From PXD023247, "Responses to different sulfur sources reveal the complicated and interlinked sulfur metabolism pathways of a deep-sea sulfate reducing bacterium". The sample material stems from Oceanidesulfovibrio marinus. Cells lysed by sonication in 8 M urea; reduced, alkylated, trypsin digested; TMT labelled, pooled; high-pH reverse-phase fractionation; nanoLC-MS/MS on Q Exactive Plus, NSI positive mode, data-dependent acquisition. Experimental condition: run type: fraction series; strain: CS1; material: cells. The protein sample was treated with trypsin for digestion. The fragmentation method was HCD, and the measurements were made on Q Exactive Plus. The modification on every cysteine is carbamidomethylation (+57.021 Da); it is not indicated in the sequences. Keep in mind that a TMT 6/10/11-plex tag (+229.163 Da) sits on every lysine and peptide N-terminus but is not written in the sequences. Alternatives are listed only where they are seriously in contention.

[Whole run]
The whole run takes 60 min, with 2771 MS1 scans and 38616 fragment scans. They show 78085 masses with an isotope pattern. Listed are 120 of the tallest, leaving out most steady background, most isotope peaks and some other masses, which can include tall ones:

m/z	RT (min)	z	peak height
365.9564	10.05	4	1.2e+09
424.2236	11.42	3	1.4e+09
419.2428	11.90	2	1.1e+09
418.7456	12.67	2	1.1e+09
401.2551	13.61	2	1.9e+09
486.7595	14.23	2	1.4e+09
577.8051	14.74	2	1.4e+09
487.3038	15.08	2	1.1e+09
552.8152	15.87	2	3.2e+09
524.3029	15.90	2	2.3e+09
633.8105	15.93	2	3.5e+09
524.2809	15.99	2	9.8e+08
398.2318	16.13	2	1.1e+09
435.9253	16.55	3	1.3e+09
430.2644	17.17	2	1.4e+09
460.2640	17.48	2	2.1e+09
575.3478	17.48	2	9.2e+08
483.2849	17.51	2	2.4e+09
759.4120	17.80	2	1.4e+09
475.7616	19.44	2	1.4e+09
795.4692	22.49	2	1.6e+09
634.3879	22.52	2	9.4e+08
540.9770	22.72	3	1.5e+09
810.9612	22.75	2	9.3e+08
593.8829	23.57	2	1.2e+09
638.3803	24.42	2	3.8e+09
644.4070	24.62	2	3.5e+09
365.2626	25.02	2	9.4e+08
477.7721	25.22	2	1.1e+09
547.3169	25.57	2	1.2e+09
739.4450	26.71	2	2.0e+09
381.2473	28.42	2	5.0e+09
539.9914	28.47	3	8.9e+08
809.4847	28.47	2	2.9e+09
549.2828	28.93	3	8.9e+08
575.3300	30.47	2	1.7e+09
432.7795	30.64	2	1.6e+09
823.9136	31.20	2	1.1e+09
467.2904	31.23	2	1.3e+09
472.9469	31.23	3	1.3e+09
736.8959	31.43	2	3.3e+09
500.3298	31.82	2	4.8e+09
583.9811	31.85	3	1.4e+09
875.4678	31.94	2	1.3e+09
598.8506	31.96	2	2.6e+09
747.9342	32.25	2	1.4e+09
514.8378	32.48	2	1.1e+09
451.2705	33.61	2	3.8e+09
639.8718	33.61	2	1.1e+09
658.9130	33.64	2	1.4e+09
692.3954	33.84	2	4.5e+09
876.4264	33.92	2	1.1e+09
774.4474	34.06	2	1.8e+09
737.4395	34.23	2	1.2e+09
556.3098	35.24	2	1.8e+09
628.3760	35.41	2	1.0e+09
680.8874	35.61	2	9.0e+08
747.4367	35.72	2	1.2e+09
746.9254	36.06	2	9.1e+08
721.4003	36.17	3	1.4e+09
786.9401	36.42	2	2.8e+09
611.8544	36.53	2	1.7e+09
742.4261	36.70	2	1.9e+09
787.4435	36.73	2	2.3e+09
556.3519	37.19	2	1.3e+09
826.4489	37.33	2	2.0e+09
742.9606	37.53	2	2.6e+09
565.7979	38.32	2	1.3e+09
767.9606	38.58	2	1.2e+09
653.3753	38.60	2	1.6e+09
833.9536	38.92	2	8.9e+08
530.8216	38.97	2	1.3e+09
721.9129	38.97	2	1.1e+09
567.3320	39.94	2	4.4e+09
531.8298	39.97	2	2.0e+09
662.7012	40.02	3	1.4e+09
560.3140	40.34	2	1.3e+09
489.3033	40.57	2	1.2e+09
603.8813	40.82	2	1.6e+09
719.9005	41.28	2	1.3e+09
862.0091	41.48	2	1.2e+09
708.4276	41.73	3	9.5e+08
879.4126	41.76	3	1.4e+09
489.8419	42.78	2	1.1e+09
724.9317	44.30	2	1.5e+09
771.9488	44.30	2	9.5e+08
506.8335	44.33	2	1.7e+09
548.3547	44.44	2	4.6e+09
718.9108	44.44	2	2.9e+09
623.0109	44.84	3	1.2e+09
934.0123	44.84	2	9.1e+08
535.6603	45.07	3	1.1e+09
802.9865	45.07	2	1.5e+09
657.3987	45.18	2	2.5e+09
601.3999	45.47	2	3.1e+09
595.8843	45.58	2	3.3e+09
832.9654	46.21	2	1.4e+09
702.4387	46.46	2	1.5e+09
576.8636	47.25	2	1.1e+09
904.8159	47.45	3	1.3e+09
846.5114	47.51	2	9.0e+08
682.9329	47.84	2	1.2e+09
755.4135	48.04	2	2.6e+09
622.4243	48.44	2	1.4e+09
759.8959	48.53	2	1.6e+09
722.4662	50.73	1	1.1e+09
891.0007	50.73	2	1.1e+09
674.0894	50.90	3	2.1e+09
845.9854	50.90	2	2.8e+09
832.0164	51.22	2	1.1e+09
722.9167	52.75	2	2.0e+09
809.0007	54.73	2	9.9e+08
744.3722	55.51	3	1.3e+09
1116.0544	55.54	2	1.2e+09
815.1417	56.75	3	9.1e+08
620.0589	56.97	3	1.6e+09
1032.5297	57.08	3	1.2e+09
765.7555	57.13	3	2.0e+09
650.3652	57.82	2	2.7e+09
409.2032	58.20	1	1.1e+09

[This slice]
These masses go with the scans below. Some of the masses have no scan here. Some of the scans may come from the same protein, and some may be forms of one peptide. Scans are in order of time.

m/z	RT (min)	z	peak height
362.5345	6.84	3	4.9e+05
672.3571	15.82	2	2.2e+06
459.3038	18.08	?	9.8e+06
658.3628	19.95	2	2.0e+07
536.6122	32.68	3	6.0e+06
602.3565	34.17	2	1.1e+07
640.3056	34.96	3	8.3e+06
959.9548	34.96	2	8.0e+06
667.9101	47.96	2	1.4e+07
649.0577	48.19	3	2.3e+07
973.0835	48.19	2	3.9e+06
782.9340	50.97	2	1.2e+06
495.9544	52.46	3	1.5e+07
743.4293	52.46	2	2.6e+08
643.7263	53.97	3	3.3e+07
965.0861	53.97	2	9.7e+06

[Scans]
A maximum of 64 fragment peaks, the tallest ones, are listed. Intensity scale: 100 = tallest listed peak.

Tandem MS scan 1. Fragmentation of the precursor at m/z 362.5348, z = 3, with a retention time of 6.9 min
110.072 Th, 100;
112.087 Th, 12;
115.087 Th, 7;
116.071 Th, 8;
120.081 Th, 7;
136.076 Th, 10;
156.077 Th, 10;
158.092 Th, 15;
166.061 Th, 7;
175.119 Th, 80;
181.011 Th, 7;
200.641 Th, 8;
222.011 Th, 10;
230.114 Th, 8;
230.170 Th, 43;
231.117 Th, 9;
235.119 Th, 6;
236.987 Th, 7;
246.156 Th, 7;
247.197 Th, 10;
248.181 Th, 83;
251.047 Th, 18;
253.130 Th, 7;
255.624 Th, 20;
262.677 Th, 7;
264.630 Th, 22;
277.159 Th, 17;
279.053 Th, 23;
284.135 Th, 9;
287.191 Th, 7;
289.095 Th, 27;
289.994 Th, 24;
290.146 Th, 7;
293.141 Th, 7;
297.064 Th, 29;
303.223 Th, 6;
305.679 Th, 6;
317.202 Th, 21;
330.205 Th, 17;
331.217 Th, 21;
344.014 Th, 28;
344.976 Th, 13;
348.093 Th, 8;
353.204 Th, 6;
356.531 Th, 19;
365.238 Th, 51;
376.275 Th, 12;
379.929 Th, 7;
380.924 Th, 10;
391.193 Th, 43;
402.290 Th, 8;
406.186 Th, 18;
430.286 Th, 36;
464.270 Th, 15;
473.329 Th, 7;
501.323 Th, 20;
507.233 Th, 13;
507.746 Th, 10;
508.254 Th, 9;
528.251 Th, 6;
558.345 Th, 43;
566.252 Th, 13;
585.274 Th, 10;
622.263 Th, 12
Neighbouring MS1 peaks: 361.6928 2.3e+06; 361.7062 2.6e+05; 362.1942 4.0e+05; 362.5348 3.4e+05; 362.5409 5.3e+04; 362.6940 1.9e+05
Peaks accounted for: {"immonium H": 110.072, "immonium R-NH3": 112.087, "y1-NH3": 158.092, "y1": 175.119, "whole tag": 230.170, "y4-H2O++": 255.624, "y4++": 264.630, "y5-H2O++": 284.135, "y2": 290.146, "y5++": 293.141, "b1": 317.202, "precursor-H2O+++": 356.531, "y3": 391.193, "a2": 402.290, "b2": 430.286, "a3": 473.329, "b3": 501.323, "y4": 528.251, "b4": 558.345, "y5": 585.274}
Call: SLAGHTDR
ID confidence: 99%
Lower-ranked matches: n/a
From: GNAT family N-acetyltransferase (E8L03_20065, A0ABX6NKE5)

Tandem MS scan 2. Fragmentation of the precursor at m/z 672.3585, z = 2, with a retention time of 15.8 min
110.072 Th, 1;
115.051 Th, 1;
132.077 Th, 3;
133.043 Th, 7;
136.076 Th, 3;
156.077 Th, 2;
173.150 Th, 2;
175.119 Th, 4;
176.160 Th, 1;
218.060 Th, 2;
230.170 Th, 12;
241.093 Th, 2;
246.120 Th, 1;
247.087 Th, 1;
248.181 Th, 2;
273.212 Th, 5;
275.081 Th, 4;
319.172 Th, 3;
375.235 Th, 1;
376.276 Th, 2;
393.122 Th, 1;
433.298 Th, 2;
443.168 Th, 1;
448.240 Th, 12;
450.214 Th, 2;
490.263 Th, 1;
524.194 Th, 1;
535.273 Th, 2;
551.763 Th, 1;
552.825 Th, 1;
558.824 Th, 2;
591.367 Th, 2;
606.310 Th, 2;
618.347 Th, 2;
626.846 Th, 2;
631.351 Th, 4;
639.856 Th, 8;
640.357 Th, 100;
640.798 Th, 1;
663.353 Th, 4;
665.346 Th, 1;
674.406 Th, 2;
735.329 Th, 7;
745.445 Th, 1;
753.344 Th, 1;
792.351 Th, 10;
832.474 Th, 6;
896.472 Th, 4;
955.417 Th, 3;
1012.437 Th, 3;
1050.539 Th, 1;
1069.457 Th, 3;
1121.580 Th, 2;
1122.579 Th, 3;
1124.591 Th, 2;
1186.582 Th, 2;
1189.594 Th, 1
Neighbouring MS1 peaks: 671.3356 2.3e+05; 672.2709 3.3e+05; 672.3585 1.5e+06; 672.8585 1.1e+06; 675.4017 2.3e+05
Peaks accounted for: {"whole tag": 230.170, "y1": 376.276, "y2": 433.298, "b1": 448.240, "b2": 535.273, "y4": 591.367, "b3": 606.310, "precursor-CH4SO++": 640.357, "precursor-H2O++": 663.353, "y5-CH4SO": 674.406, "b4-H2O": 735.329, "y6-CH4SO": 745.445, "b4": 753.344, "b5-H2O": 792.351, "y7-CH4SO": 832.474, "y7": 896.472}
Call: W[Dioxidation]SAM[Oxidation]GTGK
ID confidence: 90%
Lower-ranked matches: n/a
From: Tungsten ABC transporter substrate-binding protein (DQK91_04890, A0A6P1ZKL6)

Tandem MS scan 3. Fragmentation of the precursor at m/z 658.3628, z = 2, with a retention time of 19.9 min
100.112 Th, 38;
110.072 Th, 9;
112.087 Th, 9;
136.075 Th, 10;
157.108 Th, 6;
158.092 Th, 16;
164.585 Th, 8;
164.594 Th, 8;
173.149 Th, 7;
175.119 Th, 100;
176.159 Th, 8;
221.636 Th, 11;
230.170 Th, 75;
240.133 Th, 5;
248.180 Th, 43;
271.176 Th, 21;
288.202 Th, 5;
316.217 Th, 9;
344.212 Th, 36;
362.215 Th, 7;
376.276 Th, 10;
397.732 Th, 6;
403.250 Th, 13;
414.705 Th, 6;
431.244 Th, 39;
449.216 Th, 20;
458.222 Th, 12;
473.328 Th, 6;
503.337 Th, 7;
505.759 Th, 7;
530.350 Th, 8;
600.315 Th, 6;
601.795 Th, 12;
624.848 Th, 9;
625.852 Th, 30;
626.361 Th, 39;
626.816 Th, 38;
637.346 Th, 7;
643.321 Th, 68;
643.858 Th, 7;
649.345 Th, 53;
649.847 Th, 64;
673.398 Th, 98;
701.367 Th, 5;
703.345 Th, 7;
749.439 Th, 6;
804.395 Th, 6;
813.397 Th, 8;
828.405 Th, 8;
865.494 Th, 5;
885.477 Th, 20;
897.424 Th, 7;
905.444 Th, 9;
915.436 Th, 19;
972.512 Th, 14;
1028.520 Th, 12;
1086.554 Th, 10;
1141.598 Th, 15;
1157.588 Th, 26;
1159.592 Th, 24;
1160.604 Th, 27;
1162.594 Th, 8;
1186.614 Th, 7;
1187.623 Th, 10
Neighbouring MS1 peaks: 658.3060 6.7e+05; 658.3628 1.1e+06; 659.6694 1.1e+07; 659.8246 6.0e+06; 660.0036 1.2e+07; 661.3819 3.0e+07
Peaks accounted for: {"immonium R-NH3": 112.087, "y1-H2O": 157.108, "y1-NH3": 158.092, "y1": 175.119, "whole tag": 230.170, "y2-NH3": 271.176, "y2": 288.202, "a1": 316.217, "b1": 344.212, "a2": 403.250, "b2": 431.244, "b4": 643.321, "precursor-NH3++": 649.847, "y6": 673.398, "b6": 828.405, "y8": 885.477, "b7-H2O": 897.424, "b7": 915.436, "y9": 972.512, "b8": 1028.520, "b9": 1141.598}
Call: NSPDGQSILR
ID confidence: 99%
Lower-ranked matches: n/a
From: DNA mismatch repair protein MutS (E8L03_06125, A0ABX6NDX3)

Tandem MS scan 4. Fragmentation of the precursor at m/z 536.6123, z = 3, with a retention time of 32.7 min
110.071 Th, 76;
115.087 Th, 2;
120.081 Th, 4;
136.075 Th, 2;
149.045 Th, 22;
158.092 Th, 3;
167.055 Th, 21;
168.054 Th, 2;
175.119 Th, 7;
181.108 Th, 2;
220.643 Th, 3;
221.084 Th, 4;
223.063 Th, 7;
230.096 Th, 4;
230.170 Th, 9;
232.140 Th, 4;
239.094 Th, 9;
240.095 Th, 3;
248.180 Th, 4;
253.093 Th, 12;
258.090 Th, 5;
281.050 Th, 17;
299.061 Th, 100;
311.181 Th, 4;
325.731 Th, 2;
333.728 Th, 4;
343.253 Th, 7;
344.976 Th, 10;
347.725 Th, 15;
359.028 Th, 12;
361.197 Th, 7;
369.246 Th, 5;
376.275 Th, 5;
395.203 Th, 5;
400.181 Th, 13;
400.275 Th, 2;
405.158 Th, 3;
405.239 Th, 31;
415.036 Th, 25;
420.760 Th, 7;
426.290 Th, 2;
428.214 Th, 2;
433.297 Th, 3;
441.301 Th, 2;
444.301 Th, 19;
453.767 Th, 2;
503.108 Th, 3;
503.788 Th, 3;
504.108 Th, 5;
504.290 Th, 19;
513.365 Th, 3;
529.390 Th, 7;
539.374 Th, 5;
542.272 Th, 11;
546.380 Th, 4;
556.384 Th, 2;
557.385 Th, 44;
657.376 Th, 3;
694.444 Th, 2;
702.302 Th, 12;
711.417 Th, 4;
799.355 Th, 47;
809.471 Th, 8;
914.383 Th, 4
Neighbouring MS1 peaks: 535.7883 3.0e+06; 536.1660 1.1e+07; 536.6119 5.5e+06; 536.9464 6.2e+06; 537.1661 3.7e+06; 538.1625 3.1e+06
Peaks accounted for: {"immonium H": 110.071, "immonium F": 120.081, "immonium Y": 136.075, "y1-NH3": 158.092, "y1": 175.119, "int. PC-CO": 230.096, "whole tag": 230.170, "y2": 232.140, "int. HD": 253.093, "int. PC": 258.090, "b1": 343.253, "b4++": 347.725, "y3": 395.203, "y6++": 400.181, "int. PCF": 405.158, "b5++": 405.239, "b2-H2O": 426.290, "b2": 444.301, "b6++": 453.767, "a3": 529.390, "b3-H2O": 539.374, "y4": 542.272, "b3": 557.385, "b4": 694.444, "y5": 702.302, "y6": 799.355, "b5": 809.471, "y7": 914.383}
Call: LTLHDPCFYGR
ID confidence: 99%
Lower-ranked matches: n/a
From: (Fe-S)-binding protein (E8L03_01895, A0ABX6NAZ3)

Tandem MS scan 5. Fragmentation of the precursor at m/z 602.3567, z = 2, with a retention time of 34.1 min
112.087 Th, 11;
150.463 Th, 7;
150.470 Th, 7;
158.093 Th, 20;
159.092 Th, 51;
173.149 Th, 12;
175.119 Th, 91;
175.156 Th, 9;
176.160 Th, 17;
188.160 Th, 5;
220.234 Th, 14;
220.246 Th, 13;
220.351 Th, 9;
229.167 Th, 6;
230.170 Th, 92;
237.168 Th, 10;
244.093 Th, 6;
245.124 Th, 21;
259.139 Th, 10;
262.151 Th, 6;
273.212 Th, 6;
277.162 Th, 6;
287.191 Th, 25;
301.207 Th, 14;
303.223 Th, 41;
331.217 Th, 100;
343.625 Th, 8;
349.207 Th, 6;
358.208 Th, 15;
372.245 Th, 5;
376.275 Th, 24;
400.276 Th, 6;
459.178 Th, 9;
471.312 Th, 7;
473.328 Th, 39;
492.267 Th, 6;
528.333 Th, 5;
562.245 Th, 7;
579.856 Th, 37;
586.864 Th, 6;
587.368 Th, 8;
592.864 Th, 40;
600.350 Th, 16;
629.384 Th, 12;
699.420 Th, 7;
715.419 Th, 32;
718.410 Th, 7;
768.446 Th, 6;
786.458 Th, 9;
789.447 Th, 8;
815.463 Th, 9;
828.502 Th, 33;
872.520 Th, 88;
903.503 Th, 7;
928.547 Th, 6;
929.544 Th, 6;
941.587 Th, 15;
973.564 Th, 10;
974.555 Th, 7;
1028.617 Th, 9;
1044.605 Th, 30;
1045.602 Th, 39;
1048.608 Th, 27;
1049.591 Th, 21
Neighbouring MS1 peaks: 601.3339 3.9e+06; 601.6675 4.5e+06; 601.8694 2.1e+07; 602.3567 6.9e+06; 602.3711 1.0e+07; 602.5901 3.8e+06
Peaks accounted for: {"immonium R-NH3": 112.087, "y1-NH3": 158.093, "immonium W": 159.092, "y1": 175.119, "whole tag": 230.170, "y2-NH3": 259.139, "a1": 273.212, "b1": 301.207, "b2": 400.276, "b3": 528.333, "b4": 629.384, "b5": 815.463, "y7": 903.503, "b6": 928.547, "b6 isotope": 929.544}
Call: AVQTWLTR
ID confidence: 99%
Lower-ranked matches: n/a
From: DNA mismatch repair protein MutS (E8L03_06125, A0ABX6NDX3)
Further peaks fit a co-eluting peptide: TPSSLLLSR/2 at m/z 601.87, with y2 262.151, b5 715.419, b6 828.502, y8 872.520, b7 941.587, b8 1028.617

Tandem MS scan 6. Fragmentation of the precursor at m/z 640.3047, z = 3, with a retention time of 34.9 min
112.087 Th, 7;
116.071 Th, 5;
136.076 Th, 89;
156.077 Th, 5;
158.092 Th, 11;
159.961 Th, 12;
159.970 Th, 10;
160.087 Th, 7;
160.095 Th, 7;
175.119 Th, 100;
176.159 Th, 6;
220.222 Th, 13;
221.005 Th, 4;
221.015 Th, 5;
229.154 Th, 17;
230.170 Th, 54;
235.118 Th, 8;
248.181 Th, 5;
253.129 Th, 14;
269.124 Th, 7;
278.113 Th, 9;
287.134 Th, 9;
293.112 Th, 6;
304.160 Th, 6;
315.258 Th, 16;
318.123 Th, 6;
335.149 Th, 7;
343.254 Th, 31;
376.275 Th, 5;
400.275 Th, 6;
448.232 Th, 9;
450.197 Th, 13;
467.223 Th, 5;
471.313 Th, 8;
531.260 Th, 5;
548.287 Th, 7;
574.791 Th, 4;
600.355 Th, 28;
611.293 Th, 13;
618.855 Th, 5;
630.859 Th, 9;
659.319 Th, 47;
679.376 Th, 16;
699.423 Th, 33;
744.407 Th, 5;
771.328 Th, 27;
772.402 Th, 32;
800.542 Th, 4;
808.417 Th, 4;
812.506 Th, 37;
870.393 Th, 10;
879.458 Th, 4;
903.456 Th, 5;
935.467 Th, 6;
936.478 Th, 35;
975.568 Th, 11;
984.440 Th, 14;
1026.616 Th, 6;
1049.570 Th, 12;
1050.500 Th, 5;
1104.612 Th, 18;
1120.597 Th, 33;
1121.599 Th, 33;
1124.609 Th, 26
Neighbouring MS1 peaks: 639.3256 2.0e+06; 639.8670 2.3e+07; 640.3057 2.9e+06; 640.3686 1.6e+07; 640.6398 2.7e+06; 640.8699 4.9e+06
Peaks accounted for: {"immonium R-NH3": 112.087, "immonium Y": 136.076, "y1-NH3": 158.092, "y1": 175.119, "whole tag": 230.170, "y2-NH3": 318.123, "y2": 335.149, "y3": 448.232, "b3": 531.260, "y4": 611.293, "b4": 659.319, "a5": 744.407, "y5": 771.328, "b5": 772.402, "y6": 870.393, "b6": 935.467, "y7": 984.440}
Call: EDGQLYNVCYLCR
ID confidence: 99%
Lower-ranked matches: n/a
From: GNAT family N-acetyltransferase (E8L03_20065, A0ABX6NKE5)
Further peaks fit a co-eluting peptide: LGAEVLYER/2 at m/z 639.87, with y2 304.160, b2 400.275, y3 467.223, b3 471.313, b4 600.355, y5 679.376, b5 699.423, y6 808.417, b6 812.506, y7 879.458, y8 936.478, b7 975.568, b8 1104.612

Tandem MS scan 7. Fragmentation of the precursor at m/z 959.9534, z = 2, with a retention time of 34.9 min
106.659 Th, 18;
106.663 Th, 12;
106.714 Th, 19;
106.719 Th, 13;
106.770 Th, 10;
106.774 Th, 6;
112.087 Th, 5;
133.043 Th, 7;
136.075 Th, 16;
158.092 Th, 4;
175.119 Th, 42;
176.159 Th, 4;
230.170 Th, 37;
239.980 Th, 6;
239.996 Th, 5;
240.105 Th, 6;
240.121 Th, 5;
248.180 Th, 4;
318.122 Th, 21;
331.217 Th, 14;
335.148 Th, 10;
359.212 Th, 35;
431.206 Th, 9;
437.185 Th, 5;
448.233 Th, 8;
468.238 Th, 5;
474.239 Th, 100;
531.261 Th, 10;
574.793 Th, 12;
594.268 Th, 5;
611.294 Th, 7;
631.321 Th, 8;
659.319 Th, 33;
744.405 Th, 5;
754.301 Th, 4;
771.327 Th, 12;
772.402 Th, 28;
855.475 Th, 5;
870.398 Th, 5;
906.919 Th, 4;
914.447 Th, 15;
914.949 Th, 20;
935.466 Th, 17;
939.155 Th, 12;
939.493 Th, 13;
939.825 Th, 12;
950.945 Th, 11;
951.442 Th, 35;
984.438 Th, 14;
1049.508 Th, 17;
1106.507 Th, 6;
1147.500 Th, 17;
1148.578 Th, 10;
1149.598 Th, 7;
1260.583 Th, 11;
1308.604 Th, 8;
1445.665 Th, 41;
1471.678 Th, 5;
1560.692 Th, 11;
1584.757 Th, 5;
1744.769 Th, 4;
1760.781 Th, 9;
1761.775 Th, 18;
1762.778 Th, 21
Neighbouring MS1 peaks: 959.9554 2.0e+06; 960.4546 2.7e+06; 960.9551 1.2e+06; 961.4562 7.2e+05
Same neutral mass as scan 6, in a different charge state and at about the same time. Shared peaks include scan 6's b6, y1, y2, y3, y4, y5, y6 and y7.
Peaks accounted for: {"immonium R-NH3": 112.087, "immonium C(cam)": 133.043, "immonium Y": 136.075, "y1-NH3": 158.092, "y1": 175.119, "whole tag": 230.170, "y2-NH3": 318.122, "a1": 331.217, "y2": 335.148, "b1": 359.212, "y3-NH3": 431.206, "int. CYL": 437.185, "y3": 448.233, "b2": 474.239, "b3": 531.261, "y4-NH3": 594.268, "y4": 611.294, "a4": 631.321, "b4": 659.319, "a5": 744.405, "y5-NH3": 754.301, "y5": 771.327, "b5": 772.402, "y6": 870.398, "b6": 935.466, "precursor-H2O++": 950.945, "precursor-NH3++": 951.442, "y7": 984.438, "b7": 1049.508, "y8": 1147.500, "b8": 1148.578, "y9": 1260.583, "b9": 1308.604, "y11": 1445.665, "b10": 1471.678, "y12": 1560.692, "b11": 1584.757, "b12": 1744.769}
Call: EDGQLYNVCYLCR
ID confidence: 99%
Lower-ranked matches: n/a
From: GNAT family N-acetyltransferase (E8L03_20065, A0ABX6NKE5)

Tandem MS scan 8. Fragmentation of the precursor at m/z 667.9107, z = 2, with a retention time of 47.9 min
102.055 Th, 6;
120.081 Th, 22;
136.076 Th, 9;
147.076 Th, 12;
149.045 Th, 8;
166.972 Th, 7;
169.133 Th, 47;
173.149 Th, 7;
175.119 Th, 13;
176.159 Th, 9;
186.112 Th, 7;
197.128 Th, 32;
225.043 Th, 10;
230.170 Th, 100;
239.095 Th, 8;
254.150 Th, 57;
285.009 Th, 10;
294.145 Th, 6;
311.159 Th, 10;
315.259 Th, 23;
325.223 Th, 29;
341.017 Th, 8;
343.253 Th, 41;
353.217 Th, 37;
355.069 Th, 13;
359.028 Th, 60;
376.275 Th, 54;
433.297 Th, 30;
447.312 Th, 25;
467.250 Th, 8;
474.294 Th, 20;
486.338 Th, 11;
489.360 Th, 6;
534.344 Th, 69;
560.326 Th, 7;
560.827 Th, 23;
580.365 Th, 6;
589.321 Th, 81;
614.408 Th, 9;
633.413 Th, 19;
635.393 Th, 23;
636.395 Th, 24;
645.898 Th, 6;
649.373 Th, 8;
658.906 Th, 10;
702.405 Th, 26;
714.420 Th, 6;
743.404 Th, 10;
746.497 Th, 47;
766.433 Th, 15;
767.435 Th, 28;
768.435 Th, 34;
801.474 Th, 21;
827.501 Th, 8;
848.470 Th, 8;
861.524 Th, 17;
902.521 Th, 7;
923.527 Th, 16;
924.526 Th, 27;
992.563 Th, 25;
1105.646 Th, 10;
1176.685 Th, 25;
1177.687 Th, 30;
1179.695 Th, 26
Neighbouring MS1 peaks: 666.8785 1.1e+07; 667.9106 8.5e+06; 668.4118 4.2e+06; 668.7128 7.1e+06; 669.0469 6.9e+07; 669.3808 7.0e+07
Peaks accounted for: {"whole tag": 230.170, "a1": 315.259, "b1": 343.253, "y1": 376.275, "y2": 433.297, "b2": 474.294, "y3": 534.344, "b3": 589.321, "y4": 633.413, "precursor-H2O++": 658.906, "b4": 702.405, "y5": 746.497, "b5": 801.474, "y6": 861.524, "b6": 902.521, "y7": 992.563}
Call: LMDLVTGK
ID confidence: 99%
Lower-ranked matches: n/a
From: DNA mismatch repair protein MutS (E8L03_06125, A0ABX6NDX3)

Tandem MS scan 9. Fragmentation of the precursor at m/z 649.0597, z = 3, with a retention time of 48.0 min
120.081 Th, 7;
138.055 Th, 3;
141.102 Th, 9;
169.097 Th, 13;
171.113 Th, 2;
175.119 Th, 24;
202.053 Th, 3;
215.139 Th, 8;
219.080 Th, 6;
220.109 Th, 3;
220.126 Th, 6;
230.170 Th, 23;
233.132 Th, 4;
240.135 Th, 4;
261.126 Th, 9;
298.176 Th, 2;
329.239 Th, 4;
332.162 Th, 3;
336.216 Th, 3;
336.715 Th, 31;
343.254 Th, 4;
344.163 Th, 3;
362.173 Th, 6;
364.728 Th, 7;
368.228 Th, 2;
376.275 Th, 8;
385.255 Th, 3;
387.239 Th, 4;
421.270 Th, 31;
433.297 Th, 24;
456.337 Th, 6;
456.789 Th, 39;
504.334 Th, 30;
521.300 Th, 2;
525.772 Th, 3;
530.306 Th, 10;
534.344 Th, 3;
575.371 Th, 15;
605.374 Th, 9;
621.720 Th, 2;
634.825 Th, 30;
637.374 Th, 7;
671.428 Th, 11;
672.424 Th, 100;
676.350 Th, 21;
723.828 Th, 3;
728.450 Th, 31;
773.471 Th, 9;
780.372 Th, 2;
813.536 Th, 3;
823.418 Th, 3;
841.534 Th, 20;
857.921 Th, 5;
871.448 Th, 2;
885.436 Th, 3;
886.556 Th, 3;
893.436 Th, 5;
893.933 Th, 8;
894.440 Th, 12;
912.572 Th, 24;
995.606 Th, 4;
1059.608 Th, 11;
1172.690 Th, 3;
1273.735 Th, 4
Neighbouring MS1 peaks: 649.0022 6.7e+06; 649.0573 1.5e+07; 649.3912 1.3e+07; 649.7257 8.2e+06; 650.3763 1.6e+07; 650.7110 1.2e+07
Peaks accounted for: {"int. PA-CO": 141.102, "int. PA": 169.097, "int. GL": 171.113, "int. LT": 215.139, "int. AM[Oxidation]": 219.080, "whole tag": 230.170, "int. M[Oxidation]L-CO": 233.132, "int. PAA": 240.135, "int. M[Oxidation]L": 261.126, "int. LAM[Oxidation]": 332.162, "y5++": 336.715, "b1": 343.254, "int. M[Oxidation]LT-H2O": 344.163, "int. M[Oxidation]LT": 362.173, "y1": 376.275, "y6++": 387.239, "y2": 433.297, "b2": 456.337, "y3": 504.334, "y4": 575.371, "b5": 671.428, "y5": 672.424, "b6": 728.450, "y6": 773.471, "a7": 813.536, "b7": 841.534, "y7": 886.556, "b8": 912.572, "b9-CH4SO": 995.606, "b9": 1059.608, "b10": 1172.690, "b11": 1273.735}
Call: LISGAGLAM[Oxidation]LTPAAGK
ID confidence: 50%
Lower-ranked matches: LLSGAGLAM[Oxidation]LTPAAGK (50%)
Leucine and isoleucine cannot be told apart here.
From: (Fe-S)-binding protein (E8L03_01895, A0ABX6NAZ3)

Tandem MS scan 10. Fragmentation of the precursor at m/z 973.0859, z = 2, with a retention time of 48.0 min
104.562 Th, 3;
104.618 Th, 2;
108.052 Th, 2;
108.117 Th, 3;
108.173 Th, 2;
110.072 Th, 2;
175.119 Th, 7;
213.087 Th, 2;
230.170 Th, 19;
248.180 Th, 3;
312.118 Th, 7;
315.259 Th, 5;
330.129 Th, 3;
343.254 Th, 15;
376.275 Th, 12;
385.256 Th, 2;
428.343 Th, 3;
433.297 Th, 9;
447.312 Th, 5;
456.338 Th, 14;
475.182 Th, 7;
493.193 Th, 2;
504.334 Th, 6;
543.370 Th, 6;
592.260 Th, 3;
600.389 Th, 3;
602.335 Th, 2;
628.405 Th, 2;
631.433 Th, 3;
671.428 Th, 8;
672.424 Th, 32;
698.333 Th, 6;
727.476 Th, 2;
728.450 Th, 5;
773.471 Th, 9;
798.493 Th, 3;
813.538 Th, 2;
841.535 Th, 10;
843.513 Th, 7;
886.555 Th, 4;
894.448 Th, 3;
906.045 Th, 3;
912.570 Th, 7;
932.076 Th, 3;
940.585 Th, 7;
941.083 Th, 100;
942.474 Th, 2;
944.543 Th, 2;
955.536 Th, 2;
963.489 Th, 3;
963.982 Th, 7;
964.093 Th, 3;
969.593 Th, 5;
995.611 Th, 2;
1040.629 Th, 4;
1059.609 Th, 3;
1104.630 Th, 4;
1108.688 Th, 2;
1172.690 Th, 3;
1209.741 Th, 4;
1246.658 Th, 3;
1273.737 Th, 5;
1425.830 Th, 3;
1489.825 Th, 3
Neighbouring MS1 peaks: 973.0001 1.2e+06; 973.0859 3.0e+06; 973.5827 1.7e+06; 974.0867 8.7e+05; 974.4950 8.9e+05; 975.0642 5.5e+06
Peaks accounted for: {"whole tag": 230.170, "a1": 315.259, "b1": 343.254, "y1": 376.275, "a2": 428.343, "y2": 433.297, "b2": 456.338, "y3": 504.334, "b3": 543.370, "b4": 600.389, "b5": 671.428, "y5": 672.424, "b6": 728.450, "y6": 773.471, "a7": 813.538, "b7": 841.535, "y7": 886.555, "b8": 912.570, "precursor-CH4SO++": 941.083, "y8-CH4SO": 969.593, "b9-CH4SO": 995.611, "y9-CH4SO": 1040.629, "b9": 1059.609, "y9": 1104.630, "b10-CH4SO": 1108.688, "b10": 1172.690, "b11-CH4SO": 1209.741, "b11": 1273.737, "y14-CH4SO": 1425.830, "y14": 1489.825}
Call: LISGAGLAM[Oxidation]LTPAAGK
ID confidence: 50%
Lower-ranked matches: LLSGAGLAM[Oxidation]LTPAAGK (50%)
Leucine and isoleucine cannot be told apart here.
From: (Fe-S)-binding protein (E8L03_01895, A0ABX6NAZ3)

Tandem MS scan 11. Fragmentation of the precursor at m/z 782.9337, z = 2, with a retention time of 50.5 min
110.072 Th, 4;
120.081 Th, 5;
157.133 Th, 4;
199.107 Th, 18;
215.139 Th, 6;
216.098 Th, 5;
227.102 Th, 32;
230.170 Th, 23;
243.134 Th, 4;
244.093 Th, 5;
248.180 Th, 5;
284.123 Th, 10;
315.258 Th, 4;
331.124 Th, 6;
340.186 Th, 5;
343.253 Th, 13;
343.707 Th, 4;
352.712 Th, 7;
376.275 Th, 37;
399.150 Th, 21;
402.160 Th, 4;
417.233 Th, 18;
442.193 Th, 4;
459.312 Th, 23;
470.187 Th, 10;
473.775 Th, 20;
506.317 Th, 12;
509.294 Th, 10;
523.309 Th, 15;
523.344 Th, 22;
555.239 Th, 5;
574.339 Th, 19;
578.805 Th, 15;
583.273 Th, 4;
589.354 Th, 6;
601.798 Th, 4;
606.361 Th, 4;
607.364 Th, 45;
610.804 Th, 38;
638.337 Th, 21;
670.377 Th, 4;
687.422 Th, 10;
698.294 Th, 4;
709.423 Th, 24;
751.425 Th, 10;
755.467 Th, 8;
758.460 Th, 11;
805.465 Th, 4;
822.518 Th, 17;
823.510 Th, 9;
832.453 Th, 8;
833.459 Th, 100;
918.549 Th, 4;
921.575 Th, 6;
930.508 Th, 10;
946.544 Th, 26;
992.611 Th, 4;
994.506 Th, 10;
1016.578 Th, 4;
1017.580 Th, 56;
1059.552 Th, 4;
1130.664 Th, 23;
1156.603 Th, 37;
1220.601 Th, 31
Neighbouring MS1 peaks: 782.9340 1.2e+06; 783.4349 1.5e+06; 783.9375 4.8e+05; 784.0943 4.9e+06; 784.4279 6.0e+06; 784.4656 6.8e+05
Peaks accounted for: nothing assigned
Call: unidentified

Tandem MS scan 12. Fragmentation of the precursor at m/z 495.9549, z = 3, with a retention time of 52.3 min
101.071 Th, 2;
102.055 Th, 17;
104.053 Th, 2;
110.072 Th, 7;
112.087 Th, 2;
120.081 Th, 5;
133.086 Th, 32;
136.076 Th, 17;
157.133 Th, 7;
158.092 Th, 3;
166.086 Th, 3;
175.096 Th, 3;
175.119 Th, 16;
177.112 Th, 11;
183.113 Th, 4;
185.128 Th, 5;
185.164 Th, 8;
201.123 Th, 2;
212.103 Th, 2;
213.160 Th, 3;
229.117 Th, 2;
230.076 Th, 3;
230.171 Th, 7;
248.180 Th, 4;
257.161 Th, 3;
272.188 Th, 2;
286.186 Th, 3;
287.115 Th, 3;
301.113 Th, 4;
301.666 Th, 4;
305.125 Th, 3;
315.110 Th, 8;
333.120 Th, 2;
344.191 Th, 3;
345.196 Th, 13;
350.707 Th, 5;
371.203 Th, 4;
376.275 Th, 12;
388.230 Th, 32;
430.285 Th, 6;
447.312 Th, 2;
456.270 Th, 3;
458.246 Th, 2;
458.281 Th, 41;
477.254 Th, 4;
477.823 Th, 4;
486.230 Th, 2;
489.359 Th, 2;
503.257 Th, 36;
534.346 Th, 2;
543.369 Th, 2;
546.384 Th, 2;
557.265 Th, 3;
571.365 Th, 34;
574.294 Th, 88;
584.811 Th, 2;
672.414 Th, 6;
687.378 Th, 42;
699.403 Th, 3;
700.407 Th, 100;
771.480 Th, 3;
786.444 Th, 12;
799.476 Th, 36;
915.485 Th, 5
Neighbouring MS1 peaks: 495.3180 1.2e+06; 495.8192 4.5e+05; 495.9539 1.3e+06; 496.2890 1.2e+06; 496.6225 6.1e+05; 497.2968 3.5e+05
Peaks accounted for: {"immonium E": 102.055, "immonium R-NH3": 112.087, "int. LA-CO": 157.133, "y1-NH3": 158.092, "y1": 175.119, "int. LA": 185.128, "int. VL-CO": 185.164, "int. EV-CO": 201.123, "int. VL": 213.160, "int. EV": 229.117, "int. DN": 230.076, "whole tag": 230.171, "y2-NH3": 257.161, "int. ADN": 301.113, "y6++": 344.191, "b1": 345.196, "y3-NH3": 371.203, "y3": 388.230, "a2": 430.285, "y8++": 458.246, "b2": 458.281, "y4-NH3": 486.230, "y4": 503.257, "a3": 543.369, "y5-NH3": 557.265, "b3": 571.365, "y5": 574.294, "a4": 672.414, "y6": 687.378, "b4": 700.407, "a5": 771.480, "y7": 786.444, "b5": 799.476, "y8": 915.485}
Call: DIIEVLADNVR
ID confidence: 99%
Lower-ranked matches: n/a
From: (Fe-S)-binding protein (E8L03_01895, A0ABX6NAZ3)

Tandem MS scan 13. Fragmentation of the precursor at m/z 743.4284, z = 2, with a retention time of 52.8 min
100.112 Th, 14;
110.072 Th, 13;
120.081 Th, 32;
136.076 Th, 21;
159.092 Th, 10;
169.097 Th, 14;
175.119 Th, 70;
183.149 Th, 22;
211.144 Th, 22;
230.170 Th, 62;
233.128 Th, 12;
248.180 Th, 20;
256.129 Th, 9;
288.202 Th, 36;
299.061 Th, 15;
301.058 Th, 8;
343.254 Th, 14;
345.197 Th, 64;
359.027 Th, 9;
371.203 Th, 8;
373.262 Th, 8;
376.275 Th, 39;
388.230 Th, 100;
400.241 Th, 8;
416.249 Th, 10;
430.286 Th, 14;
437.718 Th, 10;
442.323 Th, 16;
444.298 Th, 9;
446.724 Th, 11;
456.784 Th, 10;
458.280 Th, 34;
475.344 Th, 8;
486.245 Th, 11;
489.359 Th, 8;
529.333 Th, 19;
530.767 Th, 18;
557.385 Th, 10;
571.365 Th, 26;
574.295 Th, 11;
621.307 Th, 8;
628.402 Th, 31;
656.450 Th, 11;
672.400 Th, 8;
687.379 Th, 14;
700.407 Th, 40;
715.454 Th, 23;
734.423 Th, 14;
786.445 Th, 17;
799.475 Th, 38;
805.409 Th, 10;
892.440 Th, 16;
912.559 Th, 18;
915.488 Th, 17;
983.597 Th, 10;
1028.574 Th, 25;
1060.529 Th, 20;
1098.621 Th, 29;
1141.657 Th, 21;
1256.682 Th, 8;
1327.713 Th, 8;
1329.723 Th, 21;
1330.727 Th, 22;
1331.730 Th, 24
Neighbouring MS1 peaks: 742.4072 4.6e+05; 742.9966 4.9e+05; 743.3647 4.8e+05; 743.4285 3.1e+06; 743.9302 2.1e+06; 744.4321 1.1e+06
Same neutral mass as scan 12, in a different charge state and at about the same time. Shared peaks include scan 12's b4, b5, y1, y3, y5, y6, y7 and y8.
Peaks accounted for: {"y1": 175.119, "whole tag": 230.170, "b1": 345.197, "y3-NH3": 371.203, "y3": 388.230, "a2": 430.286, "b2": 458.280, "b3": 571.365, "y5": 574.295, "y6": 687.379, "b4": 700.407, "precursor-H2O++": 734.423, "y7": 786.445, "b5": 799.475, "b6": 912.559, "y8": 915.488, "b7": 983.597, "y9": 1028.574, "b8": 1098.621, "y10": 1141.657}
Call: DIIEVLADNVR
ID confidence: 99%
Lower-ranked matches: n/a
From: (Fe-S)-binding protein (E8L03_01895, A0ABX6NAZ3)

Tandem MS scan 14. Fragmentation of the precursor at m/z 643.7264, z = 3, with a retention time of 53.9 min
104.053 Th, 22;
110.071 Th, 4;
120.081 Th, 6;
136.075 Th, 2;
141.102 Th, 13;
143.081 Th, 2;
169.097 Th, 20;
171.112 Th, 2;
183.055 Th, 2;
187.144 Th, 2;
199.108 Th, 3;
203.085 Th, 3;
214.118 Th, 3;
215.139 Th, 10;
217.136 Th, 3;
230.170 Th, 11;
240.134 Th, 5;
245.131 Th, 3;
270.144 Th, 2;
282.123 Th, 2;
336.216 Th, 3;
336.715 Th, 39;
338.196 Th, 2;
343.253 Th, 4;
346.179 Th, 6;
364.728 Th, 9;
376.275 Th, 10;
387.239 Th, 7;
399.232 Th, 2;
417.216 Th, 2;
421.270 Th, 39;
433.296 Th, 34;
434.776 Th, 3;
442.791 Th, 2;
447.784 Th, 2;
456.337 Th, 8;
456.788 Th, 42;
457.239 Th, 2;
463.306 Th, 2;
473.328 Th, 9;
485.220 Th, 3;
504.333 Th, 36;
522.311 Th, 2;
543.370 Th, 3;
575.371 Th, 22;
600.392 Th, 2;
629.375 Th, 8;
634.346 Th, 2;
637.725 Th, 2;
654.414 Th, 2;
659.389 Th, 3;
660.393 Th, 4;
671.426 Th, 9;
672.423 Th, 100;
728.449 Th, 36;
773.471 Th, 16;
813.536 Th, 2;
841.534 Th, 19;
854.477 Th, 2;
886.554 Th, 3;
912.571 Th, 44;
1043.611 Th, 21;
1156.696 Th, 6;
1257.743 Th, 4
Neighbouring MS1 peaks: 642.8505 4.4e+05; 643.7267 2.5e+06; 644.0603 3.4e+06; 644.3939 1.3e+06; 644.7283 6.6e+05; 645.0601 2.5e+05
Peaks accounted for: {"immonium M": 104.053, "int. PA-CO": 141.102, "int. AA": 143.081, "int. PA": 169.097, "int. GL": 171.112, "int. LT-CO": 187.144, "int. TP": 199.108, "int. AM": 203.085, "int. LT": 215.139, "int. ML-CO": 217.136, "whole tag": 230.170, "int. PAA": 240.134, "int. ML": 245.131, "int. TPA": 270.144, "y5++": 336.715, "b1": 343.253, "int. MLT": 346.179, "y1": 376.275, "y6++": 387.239, "int. AMLT": 417.216, "y2": 433.296, "y7-H2O++": 434.776, "b2": 456.337, "y3": 504.333, "b3": 543.370, "y4": 575.371, "b4": 600.392, "precursor-H2O+++": 637.725, "b5": 671.426, "y5": 672.423, "b6": 728.449, "y6": 773.471, "a7": 813.536, "b7": 841.534, "y7": 886.554, "b8": 912.571, "b9": 1043.611, "b10": 1156.696, "b11": 1257.743}
Call: LISGAGLAMLTPAAGK
ID confidence: 50%
Lower-ranked matches: LLSGAGLAMLTPAAGK (50%)
Leucine and isoleucine cannot be told apart here.
From: (Fe-S)-binding protein (E8L03_01895, A0ABX6NAZ3)

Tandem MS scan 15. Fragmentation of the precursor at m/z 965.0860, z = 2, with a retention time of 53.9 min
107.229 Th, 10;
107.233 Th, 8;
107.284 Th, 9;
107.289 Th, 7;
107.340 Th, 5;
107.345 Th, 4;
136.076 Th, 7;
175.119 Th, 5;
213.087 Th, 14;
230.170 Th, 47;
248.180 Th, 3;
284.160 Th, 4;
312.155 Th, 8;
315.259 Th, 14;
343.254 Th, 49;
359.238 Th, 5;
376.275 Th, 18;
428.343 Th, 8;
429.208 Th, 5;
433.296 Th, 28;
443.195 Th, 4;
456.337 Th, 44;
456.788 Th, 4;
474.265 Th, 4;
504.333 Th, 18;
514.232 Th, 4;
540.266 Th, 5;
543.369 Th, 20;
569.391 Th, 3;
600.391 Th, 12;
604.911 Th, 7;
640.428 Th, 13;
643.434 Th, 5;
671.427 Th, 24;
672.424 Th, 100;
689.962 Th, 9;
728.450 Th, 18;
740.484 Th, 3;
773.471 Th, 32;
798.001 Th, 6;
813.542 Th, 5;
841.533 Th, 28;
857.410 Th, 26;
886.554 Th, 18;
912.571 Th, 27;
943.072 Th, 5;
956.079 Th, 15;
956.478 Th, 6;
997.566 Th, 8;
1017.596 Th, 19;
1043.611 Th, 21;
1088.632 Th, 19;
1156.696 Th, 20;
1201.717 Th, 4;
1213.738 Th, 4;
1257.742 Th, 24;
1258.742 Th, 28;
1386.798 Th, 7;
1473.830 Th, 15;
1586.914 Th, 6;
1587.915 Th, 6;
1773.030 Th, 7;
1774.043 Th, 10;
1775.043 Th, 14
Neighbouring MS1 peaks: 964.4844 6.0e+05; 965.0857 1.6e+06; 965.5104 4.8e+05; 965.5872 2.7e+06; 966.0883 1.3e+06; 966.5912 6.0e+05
Peaks accounted for: {"whole tag": 230.170, "a1": 315.259, "b1": 343.254, "y1": 376.275, "a2": 428.343, "y2": 433.296, "b2": 456.337, "y3": 504.333, "b3": 543.369, "b4": 600.391, "a5": 643.434, "b5": 671.427, "y5": 672.424, "b6": 728.450, "y6": 773.471, "a7": 813.542, "b7": 841.533, "y7": 886.554, "b8": 912.571, "precursor-H2O++": 956.079, "y8": 1017.596, "b9": 1043.611, "y9": 1088.632, "b10": 1156.696, "y10": 1201.717, "b11": 1257.742, "y11": 1258.742, "y13": 1386.798, "y14": 1473.830, "y15": 1586.914, "y15 isotope": 1587.915}
Call: LISGAGLAMLTPAAGK
ID confidence: 50%
Lower-ranked matches: LLSGAGLAMLTPAAGK (50%)
Leucine and isoleucine cannot be told apart here.
From: (Fe-S)-binding protein (E8L03_01895, A0ABX6NAZ3)

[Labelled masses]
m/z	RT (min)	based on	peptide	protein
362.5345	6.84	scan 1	SLAGHTDR	GNAT family N-acetyltransferase (A0ABX6NKE5)
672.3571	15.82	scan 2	W[Dioxidation]SAM[Oxidation]GTGK	Tungsten ABC transporter substrate-binding protein (A0A6P1ZKL6)
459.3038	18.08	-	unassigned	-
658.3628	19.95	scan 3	NSPDGQSILR	DNA mismatch repair protein MutS (A0ABX6NDX3)
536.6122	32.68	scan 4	LTLHDPCFYGR	(Fe-S)-binding protein (A0ABX6NAZ3)
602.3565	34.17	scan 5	AVQTWLTR	DNA mismatch repair protein MutS (A0ABX6NDX3)
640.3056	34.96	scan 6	EDGQLYNVCYLCR	GNAT family N-acetyltransferase (A0ABX6NKE5)
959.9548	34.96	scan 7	EDGQLYNVCYLCR	GNAT family N-acetyltransferase (A0ABX6NKE5)
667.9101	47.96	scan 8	LMDLVTGK	DNA mismatch repair protein MutS (A0ABX6NDX3)
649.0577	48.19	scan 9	LISGAGLAM[Oxidation]LTPAAGK (I or L uncertain)	(Fe-S)-binding protein (A0ABX6NAZ3)
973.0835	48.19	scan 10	LISGAGLAM[Oxidation]LTPAAGK (I or L uncertain)	(Fe-S)-binding protein (A0ABX6NAZ3)
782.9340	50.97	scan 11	unassigned	-
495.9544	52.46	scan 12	DIIEVLADNVR	(Fe-S)-binding protein (A0ABX6NAZ3)
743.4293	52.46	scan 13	DIIEVLADNVR	(Fe-S)-binding protein (A0ABX6NAZ3)
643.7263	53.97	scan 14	LISGAGLAMLTPAAGK (I or L uncertain)	(Fe-S)-binding protein (A0ABX6NAZ3)
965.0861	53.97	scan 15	LISGAGLAMLTPAAGK (I or L uncertain)	(Fe-S)-binding protein (A0ABX6NAZ3)

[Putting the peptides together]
- Scans 1, 6 and 7: 2 peptides of GNAT family N-acetyltransferase (E8L03_20065, A0ABX6NKE5). These scans cover residues 287-294 and 320-332 of its 511 residues.
- Scans 3, 5 and 8: 3 peptides of DNA mismatch repair protein MutS (E8L03_06125, A0ABX6NDX3). These scans cover residues 99-106, 182-191 and 193-200 of its 250 residues.
- Scans 4, 9, 10, 12, 13, 14 and 15: 3 peptides of (Fe-S)-binding protein (E8L03_01895, A0ABX6NAZ3). These scans cover residues 6-16, 86-101 and 207-217 of its 308 residues.